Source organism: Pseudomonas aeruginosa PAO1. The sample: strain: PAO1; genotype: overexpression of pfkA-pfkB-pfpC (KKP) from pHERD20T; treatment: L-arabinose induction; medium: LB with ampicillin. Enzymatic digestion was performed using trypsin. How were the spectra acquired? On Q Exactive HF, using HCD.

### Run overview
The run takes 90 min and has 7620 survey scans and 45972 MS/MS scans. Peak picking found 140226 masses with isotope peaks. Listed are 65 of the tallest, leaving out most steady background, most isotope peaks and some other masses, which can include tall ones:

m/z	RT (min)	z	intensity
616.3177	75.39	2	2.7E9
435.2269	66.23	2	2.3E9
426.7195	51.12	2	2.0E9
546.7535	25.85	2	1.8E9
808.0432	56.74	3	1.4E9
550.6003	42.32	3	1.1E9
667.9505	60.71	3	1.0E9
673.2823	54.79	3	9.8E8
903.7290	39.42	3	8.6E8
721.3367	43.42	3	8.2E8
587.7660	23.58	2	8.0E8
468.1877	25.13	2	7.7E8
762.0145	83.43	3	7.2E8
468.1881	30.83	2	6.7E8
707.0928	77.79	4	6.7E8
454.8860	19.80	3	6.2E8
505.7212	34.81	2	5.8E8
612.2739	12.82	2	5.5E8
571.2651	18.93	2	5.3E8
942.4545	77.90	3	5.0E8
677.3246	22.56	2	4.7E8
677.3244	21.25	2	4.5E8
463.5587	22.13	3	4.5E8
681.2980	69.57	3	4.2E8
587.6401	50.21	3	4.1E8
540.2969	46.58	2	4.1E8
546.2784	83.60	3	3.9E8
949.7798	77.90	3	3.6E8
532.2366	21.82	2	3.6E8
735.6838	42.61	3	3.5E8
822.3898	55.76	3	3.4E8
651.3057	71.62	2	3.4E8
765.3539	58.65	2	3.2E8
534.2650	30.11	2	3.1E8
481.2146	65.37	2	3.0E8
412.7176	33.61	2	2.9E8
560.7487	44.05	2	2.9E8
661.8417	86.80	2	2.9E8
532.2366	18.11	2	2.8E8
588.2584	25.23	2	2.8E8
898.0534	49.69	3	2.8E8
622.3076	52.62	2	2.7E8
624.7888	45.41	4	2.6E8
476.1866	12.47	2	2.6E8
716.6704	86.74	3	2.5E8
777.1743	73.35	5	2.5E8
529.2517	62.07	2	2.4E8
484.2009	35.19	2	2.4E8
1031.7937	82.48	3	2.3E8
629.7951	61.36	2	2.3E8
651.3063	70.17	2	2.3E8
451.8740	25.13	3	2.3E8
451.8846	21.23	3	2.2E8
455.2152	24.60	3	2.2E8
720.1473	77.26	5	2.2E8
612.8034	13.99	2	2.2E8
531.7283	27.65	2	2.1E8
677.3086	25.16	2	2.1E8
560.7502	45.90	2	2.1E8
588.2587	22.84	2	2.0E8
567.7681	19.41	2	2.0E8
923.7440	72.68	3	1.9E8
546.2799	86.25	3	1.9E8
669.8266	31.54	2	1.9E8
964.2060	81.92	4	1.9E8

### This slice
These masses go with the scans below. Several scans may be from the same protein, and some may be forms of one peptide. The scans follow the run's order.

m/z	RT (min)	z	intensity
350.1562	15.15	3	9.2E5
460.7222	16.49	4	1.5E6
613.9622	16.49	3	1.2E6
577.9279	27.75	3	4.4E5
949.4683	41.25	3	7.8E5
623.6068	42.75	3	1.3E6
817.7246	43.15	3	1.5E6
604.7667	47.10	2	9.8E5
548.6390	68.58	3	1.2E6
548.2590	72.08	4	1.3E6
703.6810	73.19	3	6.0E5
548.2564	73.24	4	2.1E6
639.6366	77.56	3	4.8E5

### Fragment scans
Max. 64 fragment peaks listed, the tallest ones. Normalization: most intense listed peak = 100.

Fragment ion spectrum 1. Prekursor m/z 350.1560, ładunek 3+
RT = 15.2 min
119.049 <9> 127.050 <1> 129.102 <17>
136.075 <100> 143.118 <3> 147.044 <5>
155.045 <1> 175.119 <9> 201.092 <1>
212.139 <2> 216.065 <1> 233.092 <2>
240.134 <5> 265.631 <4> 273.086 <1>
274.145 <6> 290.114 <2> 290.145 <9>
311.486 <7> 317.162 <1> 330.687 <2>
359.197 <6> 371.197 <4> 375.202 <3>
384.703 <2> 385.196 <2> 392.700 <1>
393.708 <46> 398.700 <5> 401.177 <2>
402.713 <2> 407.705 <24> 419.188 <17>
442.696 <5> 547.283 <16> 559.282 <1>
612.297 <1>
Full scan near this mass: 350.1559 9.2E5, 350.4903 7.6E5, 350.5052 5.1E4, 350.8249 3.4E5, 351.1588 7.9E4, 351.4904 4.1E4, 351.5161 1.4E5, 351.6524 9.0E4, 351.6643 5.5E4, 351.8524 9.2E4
Candidates:
#1 YS[Phospho]GIKEDR picked at isotope +1: 0.99
Protein: UspA domain-containing protein (PA4352, Q9HW49)
Fragment ions: 175.119: y1 +R, 290.145: y2 +D, 419.188: y3 +E, 547.283: y4 +K, 274.145: y4++, 330.687: y5++ +I, 359.197: y6++ +G, 442.696: y7++ +S[Phospho], 401.177: y3-H2O, 201.092: y3-H2O++, 265.631: y4-NH3++, 393.708: y7-H3PO4++, 233.092: b2-H3PO4, 290.114: b3-H3PO4, 317.162: prec-H3PO4+++, 136.075: imm(Y)

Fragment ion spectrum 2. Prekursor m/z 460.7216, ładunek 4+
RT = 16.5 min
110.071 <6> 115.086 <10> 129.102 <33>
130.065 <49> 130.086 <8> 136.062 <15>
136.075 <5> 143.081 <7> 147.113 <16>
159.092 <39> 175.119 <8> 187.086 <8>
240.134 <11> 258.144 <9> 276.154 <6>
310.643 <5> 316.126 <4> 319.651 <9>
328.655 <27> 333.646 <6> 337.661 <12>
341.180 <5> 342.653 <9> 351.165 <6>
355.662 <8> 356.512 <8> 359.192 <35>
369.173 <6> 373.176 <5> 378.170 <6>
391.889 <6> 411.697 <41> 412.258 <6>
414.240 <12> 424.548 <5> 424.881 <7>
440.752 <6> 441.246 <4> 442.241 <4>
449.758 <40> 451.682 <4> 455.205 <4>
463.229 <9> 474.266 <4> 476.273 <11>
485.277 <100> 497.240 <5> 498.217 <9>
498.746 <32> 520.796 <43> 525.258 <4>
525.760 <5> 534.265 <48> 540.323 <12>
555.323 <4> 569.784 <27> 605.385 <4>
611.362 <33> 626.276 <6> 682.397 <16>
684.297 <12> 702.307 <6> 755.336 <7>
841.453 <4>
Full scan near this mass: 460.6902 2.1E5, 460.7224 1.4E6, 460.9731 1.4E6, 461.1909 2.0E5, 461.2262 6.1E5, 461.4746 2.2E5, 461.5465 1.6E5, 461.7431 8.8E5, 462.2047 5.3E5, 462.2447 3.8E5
Candidates:
#1 EKEEWAAASRPKT[Phospho]EK: 0.95
Protein: 5-methylphenazine-1-carboxylate 1-monooxygenase (phzS, Q9HWG9)
Fragment ions: 147.113: y1 +K, 276.154: y2 +E, 463.229: y7++, 498.746: y8++ +A, 534.265: y9++ +A, 356.512: y9+++, 569.784: y10++ +A, 258.144: b2 +EK, 702.307: b5 +EEW, 129.102: y1-H2O, 130.086: y1-NH3, 414.240: y7-H3PO4++, 449.758: y8-H3PO4++, 485.277: y9-H3PO4++, 525.258: y9-H2O++, 520.796: y10-H3PO4++, 240.134: b2-H2O, 369.173: b3-H2O, 498.217: b4-H2O, 684.297: b5-H2O, 342.653: b5-H2O++, 755.336: b6-H2O, 378.170: b6-H2O++, 359.192: a3, 115.086: int. AA-CO, 143.081: int. AA, 159.092: imm(W)

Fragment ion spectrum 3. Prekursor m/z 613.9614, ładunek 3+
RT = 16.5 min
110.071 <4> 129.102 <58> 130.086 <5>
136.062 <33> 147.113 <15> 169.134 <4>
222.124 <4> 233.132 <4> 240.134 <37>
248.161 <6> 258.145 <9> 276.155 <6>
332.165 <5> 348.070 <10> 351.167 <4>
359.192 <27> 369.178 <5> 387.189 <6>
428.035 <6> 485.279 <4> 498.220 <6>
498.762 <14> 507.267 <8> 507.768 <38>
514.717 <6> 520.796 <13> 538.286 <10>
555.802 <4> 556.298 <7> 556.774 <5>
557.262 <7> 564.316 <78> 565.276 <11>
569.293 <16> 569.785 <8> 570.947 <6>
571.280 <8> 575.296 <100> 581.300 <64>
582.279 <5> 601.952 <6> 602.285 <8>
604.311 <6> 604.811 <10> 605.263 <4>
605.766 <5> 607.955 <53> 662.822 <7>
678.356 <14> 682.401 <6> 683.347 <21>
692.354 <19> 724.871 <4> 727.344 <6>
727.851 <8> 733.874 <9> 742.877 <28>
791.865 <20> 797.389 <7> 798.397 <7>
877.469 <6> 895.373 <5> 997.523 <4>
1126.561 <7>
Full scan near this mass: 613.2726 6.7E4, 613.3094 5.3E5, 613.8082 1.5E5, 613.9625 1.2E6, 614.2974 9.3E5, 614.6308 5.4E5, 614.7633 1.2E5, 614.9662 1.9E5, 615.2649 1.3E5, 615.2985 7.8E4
Same neutral mass as scan 2, in a different charge state and at about the same time. Recurring here: scan 2's b2, y1, y2 and y10++.
Candidates:
#1 EKEEWAAASRPKT[Phospho]EK: 0.80
#2 EKEEWAAAS[Phospho]RPKTEK: 0.20
Protein: 5-methylphenazine-1-carboxylate 1-monooxygenase (phzS, Q9HWG9)
Fragment ions for the first candidate: 147.113: y1 +K, 276.155: y2 +E, 569.785: y10++, 662.822: y11++ +W, 727.344: y12++ +E, 791.865: y13++ +E, 570.947: y14+++ +K, 258.145: b2 +EK, 387.189: b3 +E, 692.354: b12++, 129.102: y1-H2O, 130.086: y1-NH3, 485.279: y9-H3PO4++, 520.796: y10-H3PO4++, 678.356: y12-H3PO4++, 742.877: y13-H3PO4++, 240.134: b2-H2O, 369.178: b3-H2O, 498.220: b4-H2O, 683.347: b12-H2O++, 733.874: b13-H3PO4++, 798.397: b14-H3PO4++, 359.192: a3, 581.300: prec-H3PO4+++, 607.955: prec-H2O+++, 571.280: y14+++ iso1, 727.851: y12++ iso1

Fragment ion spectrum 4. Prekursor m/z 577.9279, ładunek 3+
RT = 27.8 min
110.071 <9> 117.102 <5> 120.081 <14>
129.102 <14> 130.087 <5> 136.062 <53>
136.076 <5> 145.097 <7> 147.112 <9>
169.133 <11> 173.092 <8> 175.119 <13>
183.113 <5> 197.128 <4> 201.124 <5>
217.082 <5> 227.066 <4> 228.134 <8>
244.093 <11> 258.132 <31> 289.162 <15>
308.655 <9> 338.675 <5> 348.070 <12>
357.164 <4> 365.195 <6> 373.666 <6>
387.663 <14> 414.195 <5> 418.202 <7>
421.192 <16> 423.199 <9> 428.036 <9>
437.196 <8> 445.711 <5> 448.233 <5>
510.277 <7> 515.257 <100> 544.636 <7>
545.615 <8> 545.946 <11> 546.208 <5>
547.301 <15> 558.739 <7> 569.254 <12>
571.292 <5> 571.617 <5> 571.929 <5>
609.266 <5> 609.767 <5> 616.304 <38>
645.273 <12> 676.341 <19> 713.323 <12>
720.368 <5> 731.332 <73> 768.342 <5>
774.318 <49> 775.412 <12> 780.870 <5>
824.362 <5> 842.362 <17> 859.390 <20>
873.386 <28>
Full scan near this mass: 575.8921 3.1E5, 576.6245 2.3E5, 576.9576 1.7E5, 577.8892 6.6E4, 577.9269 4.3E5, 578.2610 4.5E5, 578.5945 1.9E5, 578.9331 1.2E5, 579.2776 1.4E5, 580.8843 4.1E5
Candidates:
#1 INHT[Phospho]VEVQDTPENR: 0.99
Protein: Large ribosomal subunit protein uL30 (rpmD, Q9HWF3)
Fragment ions: 175.119: y1 +R, 289.162: y2 +N, 418.202: y3 +E, 515.257: y4 +P, 258.132: y4++, 616.304: y5 +T, 308.655: y5++, 731.332: y6 +D, 859.390: y7 +Q, 228.134: b2 +IN, 365.195: b3 +H, 546.208: b4 +T[Phospho], 645.273: b5 +V, 774.318: b6 +E, 387.663: b6++, 873.386: b7 +V, 437.196: b7++, 558.739: b9++ +QD, 609.266: b10++ +T, 713.323: y6-H2O, 357.164: y6-H2O++, 842.362: y7-NH3, 421.192: y7-H2O++, 448.233: b4-H3PO4, 547.301: b5-H3PO4, 676.341: b6-H3PO4, 338.675: b6-H3PO4++, 775.412: b7-H3PO4, 571.929: prec-H2O+++, 217.082: int. DT, 244.093: int. QD, 110.071: imm(H), 609.767: b10++ iso1

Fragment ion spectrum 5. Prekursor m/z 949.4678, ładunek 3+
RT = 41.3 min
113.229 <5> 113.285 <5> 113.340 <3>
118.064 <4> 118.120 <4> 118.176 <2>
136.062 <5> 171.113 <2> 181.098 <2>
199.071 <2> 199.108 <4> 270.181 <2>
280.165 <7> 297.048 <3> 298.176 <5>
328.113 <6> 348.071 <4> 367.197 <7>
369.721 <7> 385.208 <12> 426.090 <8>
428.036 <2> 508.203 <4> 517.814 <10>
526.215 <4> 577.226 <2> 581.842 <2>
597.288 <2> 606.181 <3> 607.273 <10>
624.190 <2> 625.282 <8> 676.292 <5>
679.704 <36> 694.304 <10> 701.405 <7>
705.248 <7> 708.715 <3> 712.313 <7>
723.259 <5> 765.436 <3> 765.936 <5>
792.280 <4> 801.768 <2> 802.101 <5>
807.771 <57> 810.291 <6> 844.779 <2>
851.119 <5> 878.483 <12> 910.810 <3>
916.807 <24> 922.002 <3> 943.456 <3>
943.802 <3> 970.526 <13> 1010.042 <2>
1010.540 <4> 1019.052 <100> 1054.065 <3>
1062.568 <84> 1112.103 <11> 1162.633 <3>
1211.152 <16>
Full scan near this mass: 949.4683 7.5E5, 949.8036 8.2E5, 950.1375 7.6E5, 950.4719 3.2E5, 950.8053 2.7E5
Candidates:
#1 S[Phospho]EEPTVSPPSPEQPAAQPAKPARPAAR: 0.99
Protein: GDP-polyphosphate phosphotransferase (ppk2, Q9I6Z1)
Fragment ions: 369.721: y7++, 517.814: y10++ +PAK, 581.842: y11++ +Q, 701.405: y14++ +PAA, 765.436: y15++ +Q, 878.483: y17++ +PE, 922.002: y18++ +S, 970.526: y19++ +P, 1019.052: y20++ +P, 1062.568: y21++ +S, 1112.103: y22++ +V, 1162.633: y23++ +T, 1211.152: y24++ +P, 807.771: y24+++, 297.048: b2 +S[Phospho]E, 426.090: b3 +E, 624.190: b5 +PT, 723.259: b6 +V, 810.291: b7 +S, 1010.042: y20-H2O++, 1010.540: y20-NH3++, 199.071: b2-H3PO4, 328.113: b3-H3PO4, 526.215: b5-H3PO4, 606.181: b5-H2O, 625.282: b6-H3PO4, 705.248: b6-H2O, 712.313: b7-H3PO4, 792.280: b7-H2O, 916.807: prec-H3PO4+++, 943.456: prec-H2O+++, 171.113: int. PT-CO, 181.098: int. PT-H2O, 199.108: int. PT, 280.165: int. PTV-H2O, 298.176: int. PTV, 385.208: int. PTVS, 765.936: y15++ iso1

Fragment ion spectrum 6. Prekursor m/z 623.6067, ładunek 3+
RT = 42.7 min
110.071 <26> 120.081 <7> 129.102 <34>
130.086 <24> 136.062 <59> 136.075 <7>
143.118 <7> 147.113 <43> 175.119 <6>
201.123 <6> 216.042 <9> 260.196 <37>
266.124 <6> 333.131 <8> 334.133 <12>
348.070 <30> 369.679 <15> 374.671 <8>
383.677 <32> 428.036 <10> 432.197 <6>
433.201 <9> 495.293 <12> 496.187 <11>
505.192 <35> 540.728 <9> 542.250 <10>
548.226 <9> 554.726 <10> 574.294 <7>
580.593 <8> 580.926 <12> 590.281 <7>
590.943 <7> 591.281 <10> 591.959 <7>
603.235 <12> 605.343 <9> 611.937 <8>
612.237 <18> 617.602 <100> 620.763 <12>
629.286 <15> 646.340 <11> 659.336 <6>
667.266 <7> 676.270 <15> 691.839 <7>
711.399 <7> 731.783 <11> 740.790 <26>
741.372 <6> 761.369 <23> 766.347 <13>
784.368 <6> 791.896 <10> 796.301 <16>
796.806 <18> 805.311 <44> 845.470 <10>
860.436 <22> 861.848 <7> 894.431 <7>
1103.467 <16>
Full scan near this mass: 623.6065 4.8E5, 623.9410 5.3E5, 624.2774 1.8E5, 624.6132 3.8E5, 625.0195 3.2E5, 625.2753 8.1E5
Candidates:
#1 EDRVEHY[Phospho]VDQEELK: 0.99
Protein: UspA domain-containing protein (PA4352, Q9HW49)
Fragment ions: 147.113: y1 +K, 260.196: y2 +L, 646.340: y5 +QEE, 761.369: y6 +D, 860.436: y7 +V, 1103.467: y8 +Y[Phospho], 620.763: y9++ +H, 542.250: y12+++ +RVE, 580.593: y13+++ +D, 629.286: b5, 766.347: b6 +H, 383.677: b6++, 505.192: b7++ +Y[Phospho], 554.726: b8++ +V, 612.237: b9++ +D, 676.270: b10++ +Q, 740.790: b11++ +E, 805.311: b12++ +E, 861.848: b13++ +L, 129.102: y1-H2O, 130.086: y1-NH3, 374.671: b6-H2O++, 496.187: b7-H2O++, 603.235: b9-H2O++, 667.266: b10-H2O++, 731.783: b11-H2O++, 796.301: b12-H2O++, 796.806: b12-NH3++, 590.943: prec-H3PO4+++, 617.602: prec-H2O+++, 110.071: imm(H), 136.075: imm(Y), 216.042: imm(Y(ph)), 580.926: y13+++ iso1, 591.281: prec-H3PO4+++ iso1

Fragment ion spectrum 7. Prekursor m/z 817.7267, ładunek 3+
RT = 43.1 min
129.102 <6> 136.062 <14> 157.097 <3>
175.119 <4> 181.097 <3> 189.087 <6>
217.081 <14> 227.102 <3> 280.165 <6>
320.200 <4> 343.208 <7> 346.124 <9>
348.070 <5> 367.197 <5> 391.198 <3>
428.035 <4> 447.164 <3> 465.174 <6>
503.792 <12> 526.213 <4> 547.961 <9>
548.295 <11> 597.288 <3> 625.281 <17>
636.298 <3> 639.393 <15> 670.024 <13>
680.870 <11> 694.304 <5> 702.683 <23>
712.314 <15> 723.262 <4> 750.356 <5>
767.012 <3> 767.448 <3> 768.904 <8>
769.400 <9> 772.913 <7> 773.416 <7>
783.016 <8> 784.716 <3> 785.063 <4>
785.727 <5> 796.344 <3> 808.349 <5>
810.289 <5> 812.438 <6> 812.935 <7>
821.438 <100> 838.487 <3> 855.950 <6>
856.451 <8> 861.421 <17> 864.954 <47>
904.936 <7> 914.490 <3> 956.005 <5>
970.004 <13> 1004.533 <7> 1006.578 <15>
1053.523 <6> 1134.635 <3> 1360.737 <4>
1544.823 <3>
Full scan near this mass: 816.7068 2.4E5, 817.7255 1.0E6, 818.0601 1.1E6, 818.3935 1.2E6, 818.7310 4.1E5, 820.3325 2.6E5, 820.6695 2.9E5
Relative to scan 5, the neutral mass is about 395.22 Da lighter. The peaks in common include scan 5's b6 and b7. Shifted by that mass, divided by the ion's charge: scan 5's y10++ to 320.200 (y6++ here), y14++ to 503.792 (y10++ here), y17++ to 680.870 (y13++ here), y19++ to 772.913 (y15++ here), y20++ to 821.438 (y16++ here).
Candidates:
#1 SEEPT[Phospho]VSPPSPEQPAAQPAKPAR: 0.80
#2 SEEPTVS[Phospho]PPSPEQPAAQPAKPAR: 0.20
Protein: GDP-polyphosphate phosphotransferase (ppk2, Q9I6Z1)
Fragment ions for the first candidate: 175.119: y1 +R, 343.208: y3 +PA, 639.393: y6 +PAK, 320.200: y6++, 767.448: y7 +Q, 838.487: y8 +A, 1006.578: y10 +PA, 503.792: y10++, 1134.635: y11 +Q, 1360.737: y13 +PE, 680.870: y13++, 1544.823: y15 +PS, 772.913: y15++, 821.438: y16++ +P, 864.954: y17++ +S, 914.490: y18++ +V, 1053.523: y20++ +PT[Phospho], 702.683: y20+++, 217.081: b2 +SE, 346.124: b3 +E, 723.262: b6 +PT[Phospho]V, 810.289: b7 +S, 812.438: y16-H2O++, 855.950: y17-H2O++, 956.005: y19-H3PO4++, 1004.533: y20-H3PO4++, 526.213: b5-H3PO4, 625.281: b6-H3PO4, 712.314: b7-H3PO4, 189.087: a2, 785.063: prec-H3PO4+++, 227.102: int. EP, 465.174: int. PT[Phospho]VS, 636.298: int. PPSPEQ, 773.416: y15++ iso1, 812.935: y16-H2O++ iso1, 856.451: y17-H2O++ iso1

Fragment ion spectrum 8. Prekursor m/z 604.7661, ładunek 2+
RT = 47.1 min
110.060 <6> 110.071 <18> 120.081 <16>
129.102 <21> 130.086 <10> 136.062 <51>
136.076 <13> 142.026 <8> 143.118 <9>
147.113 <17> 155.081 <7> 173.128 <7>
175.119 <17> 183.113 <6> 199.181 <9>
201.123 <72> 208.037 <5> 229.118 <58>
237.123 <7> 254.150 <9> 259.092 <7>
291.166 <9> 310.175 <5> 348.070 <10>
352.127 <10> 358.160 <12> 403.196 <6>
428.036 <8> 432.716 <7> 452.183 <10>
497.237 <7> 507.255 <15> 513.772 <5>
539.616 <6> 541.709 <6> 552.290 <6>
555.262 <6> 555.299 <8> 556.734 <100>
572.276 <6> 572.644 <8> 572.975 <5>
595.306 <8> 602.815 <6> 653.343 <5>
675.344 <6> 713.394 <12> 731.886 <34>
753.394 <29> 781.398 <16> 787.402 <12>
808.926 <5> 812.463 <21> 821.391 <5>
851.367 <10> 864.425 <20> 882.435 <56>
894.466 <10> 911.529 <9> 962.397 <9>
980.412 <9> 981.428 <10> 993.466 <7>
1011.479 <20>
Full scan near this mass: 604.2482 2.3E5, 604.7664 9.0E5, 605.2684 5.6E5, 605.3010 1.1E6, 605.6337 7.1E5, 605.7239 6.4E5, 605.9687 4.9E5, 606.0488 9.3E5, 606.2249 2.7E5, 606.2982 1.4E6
Candidates:
#1 VEEFVS[Phospho]QYK: 0.95
Protein: Probable coniferyl aldehyde dehydrogenase (calB, Q9I6C8)
Fragment ions: 147.113: y1 +K, 310.175: y2 +Y, 851.367: y6, 980.412: y7 +E, 229.118: b2 +VE, 358.160: b3 +E, 129.102: y1-H2O, 130.086: y1-NH3, 507.255: y4-H3PO4, 753.394: y6-H3PO4, 882.435: y7-H3PO4, 962.397: y7-H2O, 1011.479: y8-H3PO4, 201.123: a2, 120.081: imm(F), 136.076: imm(Y)

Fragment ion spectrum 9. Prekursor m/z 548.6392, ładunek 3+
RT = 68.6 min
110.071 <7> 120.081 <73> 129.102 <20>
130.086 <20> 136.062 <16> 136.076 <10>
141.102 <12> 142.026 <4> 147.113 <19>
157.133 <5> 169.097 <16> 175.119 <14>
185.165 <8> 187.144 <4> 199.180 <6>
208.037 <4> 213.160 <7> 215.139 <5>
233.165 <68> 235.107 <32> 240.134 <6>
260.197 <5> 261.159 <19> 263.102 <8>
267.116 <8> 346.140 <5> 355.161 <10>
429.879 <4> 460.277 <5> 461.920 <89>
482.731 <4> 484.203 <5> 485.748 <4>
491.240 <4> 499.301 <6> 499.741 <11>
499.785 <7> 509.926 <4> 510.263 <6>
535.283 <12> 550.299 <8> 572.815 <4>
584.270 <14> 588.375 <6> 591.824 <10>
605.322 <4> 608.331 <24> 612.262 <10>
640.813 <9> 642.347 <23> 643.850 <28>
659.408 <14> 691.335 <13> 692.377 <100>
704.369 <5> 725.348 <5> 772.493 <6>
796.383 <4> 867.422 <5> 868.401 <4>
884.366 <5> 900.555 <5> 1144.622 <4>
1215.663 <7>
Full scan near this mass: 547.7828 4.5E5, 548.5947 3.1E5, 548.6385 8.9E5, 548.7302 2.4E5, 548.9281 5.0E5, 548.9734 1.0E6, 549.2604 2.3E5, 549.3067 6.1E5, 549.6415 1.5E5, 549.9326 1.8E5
Candidates:
#1 FLPAADEQIAKEALK: 0.99
Protein: Dihydrolipoyl dehydrogenase (lpdG, Q9I3D1)
Fragment ions: 147.113: y1 +K, 260.197: y2 +L, 460.277: y4 +EA, 588.375: y5 +K, 659.408: y6 +A, 772.493: y7 +I, 900.555: y8 +Q, 1144.622: y10 +DE, 572.815: y10++, 1215.663: y11 +A, 608.331: y11++, 643.850: y12++ +A, 692.377: y13++ +P, 461.920: y13+++, 261.159: b2 +FL, 129.102: y1-H2O, 130.086: y1-NH3, 233.165: a2, 141.102: int. PA-CO, 169.097: int. PA, 240.134: int. PAA, 355.161: int. PAAD, 484.203: int. PAADE, 612.262: int. PAADEQ, 120.081: imm(F)

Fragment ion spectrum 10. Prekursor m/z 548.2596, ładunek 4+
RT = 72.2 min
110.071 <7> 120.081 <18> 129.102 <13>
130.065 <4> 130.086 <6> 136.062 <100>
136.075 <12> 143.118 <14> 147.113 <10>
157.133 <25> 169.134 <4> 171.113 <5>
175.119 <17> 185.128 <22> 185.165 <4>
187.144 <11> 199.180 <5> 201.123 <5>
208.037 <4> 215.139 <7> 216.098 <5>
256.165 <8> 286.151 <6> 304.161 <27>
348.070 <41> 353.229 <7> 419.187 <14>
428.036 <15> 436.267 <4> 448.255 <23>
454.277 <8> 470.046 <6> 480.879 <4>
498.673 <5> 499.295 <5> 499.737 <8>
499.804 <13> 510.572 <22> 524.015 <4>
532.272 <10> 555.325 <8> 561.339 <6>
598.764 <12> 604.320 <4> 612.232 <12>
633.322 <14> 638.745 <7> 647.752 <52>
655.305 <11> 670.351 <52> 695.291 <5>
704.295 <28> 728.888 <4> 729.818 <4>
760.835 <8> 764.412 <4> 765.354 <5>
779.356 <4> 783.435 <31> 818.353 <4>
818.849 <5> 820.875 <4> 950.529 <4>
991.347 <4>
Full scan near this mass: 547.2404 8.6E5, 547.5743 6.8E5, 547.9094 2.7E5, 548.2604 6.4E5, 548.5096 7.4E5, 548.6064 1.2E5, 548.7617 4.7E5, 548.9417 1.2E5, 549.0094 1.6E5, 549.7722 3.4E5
Candidates:
#1 RPVTTDLLAADS[Phospho]GVT[Phospho]LDER picked at isotope +1: 0.99
Protein: Dihydrolipoyl dehydrogenase (lpdG, Q9I3D1)
Fragment ions: 175.119: y1 +R, 304.161: y2 +E, 419.187: y3 +D, 532.272: y4 +L, 353.229: b3 +RPV, 454.277: b4 +T, 555.325: b5 +T, 670.351: b6 +D, 783.435: b7 +L, 286.151: y2-H2O, 436.267: b4-H2O, 950.529: b9-NH3, 256.165: int. LAA

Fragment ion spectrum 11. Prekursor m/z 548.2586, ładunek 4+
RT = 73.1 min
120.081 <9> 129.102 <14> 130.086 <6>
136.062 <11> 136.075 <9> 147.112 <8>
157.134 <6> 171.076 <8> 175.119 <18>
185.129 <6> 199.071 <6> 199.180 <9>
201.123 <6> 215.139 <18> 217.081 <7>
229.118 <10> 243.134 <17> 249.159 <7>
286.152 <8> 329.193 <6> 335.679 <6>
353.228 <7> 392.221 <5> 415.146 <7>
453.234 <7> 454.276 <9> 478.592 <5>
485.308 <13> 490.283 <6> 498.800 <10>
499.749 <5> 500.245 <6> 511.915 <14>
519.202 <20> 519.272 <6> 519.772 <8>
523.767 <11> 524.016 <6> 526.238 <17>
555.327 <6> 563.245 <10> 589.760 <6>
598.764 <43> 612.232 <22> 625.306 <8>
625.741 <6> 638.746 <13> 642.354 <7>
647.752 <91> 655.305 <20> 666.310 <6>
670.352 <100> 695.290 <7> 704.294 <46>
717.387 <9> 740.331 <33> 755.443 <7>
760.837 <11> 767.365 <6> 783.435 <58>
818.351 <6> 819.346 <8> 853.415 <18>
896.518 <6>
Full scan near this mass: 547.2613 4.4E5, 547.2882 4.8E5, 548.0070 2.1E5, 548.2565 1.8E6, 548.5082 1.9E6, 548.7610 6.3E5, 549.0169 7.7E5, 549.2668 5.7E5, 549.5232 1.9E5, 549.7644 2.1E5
Candidates:
#1 RPVTTDLLAADS[Phospho]GVT[Phospho]LDER picked at isotope +1: 0.75
#2 none of these: 0.25
Protein: Dihydrolipoyl dehydrogenase (lpdG, Q9I3D1), if the peptide is right
Fragment ions: 175.119: y1 +R, 353.228: b3 +RPV, 454.276: b4 +T, 555.327: b5 +T, 670.352: b6 +D, 335.679: b6++, 783.435: b7 +L, 392.221: b7++, 896.518: b8 +L, 286.152: y2-H2O, 642.354: a6, 755.443: a7

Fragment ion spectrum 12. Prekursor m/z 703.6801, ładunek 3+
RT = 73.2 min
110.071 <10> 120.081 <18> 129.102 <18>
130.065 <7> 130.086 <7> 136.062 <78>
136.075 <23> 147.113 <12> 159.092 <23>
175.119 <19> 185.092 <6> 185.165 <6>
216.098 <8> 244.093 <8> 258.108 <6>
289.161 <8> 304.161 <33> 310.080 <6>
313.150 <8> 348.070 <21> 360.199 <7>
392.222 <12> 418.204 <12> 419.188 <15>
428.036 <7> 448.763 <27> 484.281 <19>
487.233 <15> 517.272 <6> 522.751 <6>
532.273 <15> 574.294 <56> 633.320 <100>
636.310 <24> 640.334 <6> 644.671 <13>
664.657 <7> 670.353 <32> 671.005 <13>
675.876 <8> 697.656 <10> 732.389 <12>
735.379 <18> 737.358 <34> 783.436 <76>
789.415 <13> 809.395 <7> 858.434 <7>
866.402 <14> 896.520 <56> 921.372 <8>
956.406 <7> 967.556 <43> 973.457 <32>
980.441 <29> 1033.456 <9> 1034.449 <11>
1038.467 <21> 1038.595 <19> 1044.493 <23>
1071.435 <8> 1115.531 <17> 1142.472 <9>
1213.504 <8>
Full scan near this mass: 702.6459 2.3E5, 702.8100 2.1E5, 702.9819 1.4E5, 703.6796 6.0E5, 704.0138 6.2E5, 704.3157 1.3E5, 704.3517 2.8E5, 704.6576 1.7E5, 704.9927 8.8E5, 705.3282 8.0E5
Candidates:
#1 RPVTTDLLAADS[Phospho]GVTLDER: 0.99
Protein: Dihydrolipoyl dehydrogenase (lpdG, Q9I3D1)
Fragment ions: 175.119: y1 +R, 304.161: y2 +E, 419.188: y3 +D, 532.273: y4 +L, 633.320: y5 +T, 732.389: y6 +V, 789.415: y7 +G, 956.406: y8 +S[Phospho], 1071.435: y9 +D, 1142.472: y10 +A, 1213.504: y11 +A, 670.353: b6, 783.436: b7 +L, 392.222: b7++, 896.520: b8 +L, 448.763: b8++, 967.556: b9 +A, 484.281: b9++, 1038.595: b10 +A, 858.434: y8-H3PO4, 973.457: y9-H3PO4, 487.233: y9-H3PO4++, 1044.493: y10-H3PO4, 522.751: y10-H3PO4++, 1115.531: y11-H3PO4, 640.334: b13-H3PO4++, 258.108: int. AAD

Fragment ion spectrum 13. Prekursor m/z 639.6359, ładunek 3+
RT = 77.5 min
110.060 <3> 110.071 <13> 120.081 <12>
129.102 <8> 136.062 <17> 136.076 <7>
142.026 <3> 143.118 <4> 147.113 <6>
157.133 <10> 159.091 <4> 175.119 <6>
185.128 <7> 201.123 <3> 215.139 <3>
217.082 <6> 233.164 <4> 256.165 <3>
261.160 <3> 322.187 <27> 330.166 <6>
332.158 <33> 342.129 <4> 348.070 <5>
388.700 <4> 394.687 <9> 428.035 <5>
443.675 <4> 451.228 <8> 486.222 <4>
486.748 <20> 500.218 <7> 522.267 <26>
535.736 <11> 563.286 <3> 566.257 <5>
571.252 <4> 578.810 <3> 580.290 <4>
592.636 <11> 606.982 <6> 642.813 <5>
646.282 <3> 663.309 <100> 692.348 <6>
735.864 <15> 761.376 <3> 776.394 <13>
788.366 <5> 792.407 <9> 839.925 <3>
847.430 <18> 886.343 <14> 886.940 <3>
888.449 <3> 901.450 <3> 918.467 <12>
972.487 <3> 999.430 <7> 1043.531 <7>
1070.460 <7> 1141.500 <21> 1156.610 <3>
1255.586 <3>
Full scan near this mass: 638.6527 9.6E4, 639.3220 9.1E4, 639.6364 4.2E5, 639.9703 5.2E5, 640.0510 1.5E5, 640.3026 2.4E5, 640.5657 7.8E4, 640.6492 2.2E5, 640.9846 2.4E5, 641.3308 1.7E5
Candidates:
#1 T[Phospho]IQLPLTALT[Phospho]S[Phospho]ILHR: 0.25
#2 none of these: 0.75
Protein: Succinate dehydrogenase cytochrome b556 subunit (CAZ10_10780, A0A241XT28), if the peptide is right
Fragment ions: 175.119: y1 +R, 886.343: y6, 443.675: y6++, 999.430: y7 +L, 500.218: y7++, 1070.460: y8 +A, 535.736: y8++, 642.813: y10++ +LT, 847.430: b7, 918.467: b8 +A, 261.160: y4-NH3++, 788.366: y6-H3PO4, 394.687: y6-H3PO4++, 451.228: y7-H3PO4++, 972.487: y8-H3PO4, 486.748: y8-H3PO4++, 901.450: b8-NH3, 606.982: prec-H3PO4+++, 110.071: imm(H)

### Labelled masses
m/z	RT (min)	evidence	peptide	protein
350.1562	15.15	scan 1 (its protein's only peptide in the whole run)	YS[Phospho]GIKEDR picked at isotope +1	UspA domain-containing protein (Q9HW49) (rests on one peptide)
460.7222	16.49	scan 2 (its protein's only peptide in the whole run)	EKEEWAAASRPKT[Phospho]EK	phzS (rests on one peptide)
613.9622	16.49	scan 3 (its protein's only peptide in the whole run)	EKEEWAAASRPKT[Phospho]EK (site uncertain)	phzS (rests on one peptide)
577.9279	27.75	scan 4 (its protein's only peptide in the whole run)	INHT[Phospho]VEVQDTPENR	rpmD (rests on one peptide)
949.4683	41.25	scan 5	S[Phospho]EEPTVSPPSPEQPAAQPAKPARPAAR	ppk2
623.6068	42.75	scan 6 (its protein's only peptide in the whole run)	EDRVEHY[Phospho]VDQEELK	UspA domain-containing protein (Q9HW49) (rests on one peptide)
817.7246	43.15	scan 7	SEEPT[Phospho]VSPPSPEQPAAQPAKPAR (site uncertain)	ppk2
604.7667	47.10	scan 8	VEEFVS[Phospho]QYK	calB
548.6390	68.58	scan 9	FLPAADEQIAKEALK	lpdG
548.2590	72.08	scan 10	RPVTTDLLAADS[Phospho]GVT[Phospho]LDER picked at isotope +1	lpdG
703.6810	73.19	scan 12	RPVTTDLLAADS[Phospho]GVTLDER	lpdG
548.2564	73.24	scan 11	RPVTTDLLAADS[Phospho]GVT[Phospho]LDER picked at isotope +1 (uncertain)	lpdG, if the peptide is right
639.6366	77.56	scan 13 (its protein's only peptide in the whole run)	T[Phospho]IQLPLTALT[Phospho]S[Phospho]ILHR (only a guess)	Succinate dehydrogenase cytochrome b556 subunit (A0A241XT28), if the peptide is right (rests on one peptide)

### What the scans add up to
- Scans 1 and 6: 2 peptides of UspA domain-containing protein (PA4352, Q9HW49). These scans cover residues 186-204 of its 286 residues.
- Scans 5 and 7: 2 peptides of GDP-polyphosphate phosphotransferase (ppk2, Q9I6Z1). These scans cover residues 2-28 of its 357 residues.
- Scans 9, 10 and 12: 2 peptides of Dihydrolipoyl dehydrogenase (lpdG, Q9I3D1). These scans cover residues 216-230 and 280-298 of its 478 residues. Scan 11 may belong here too.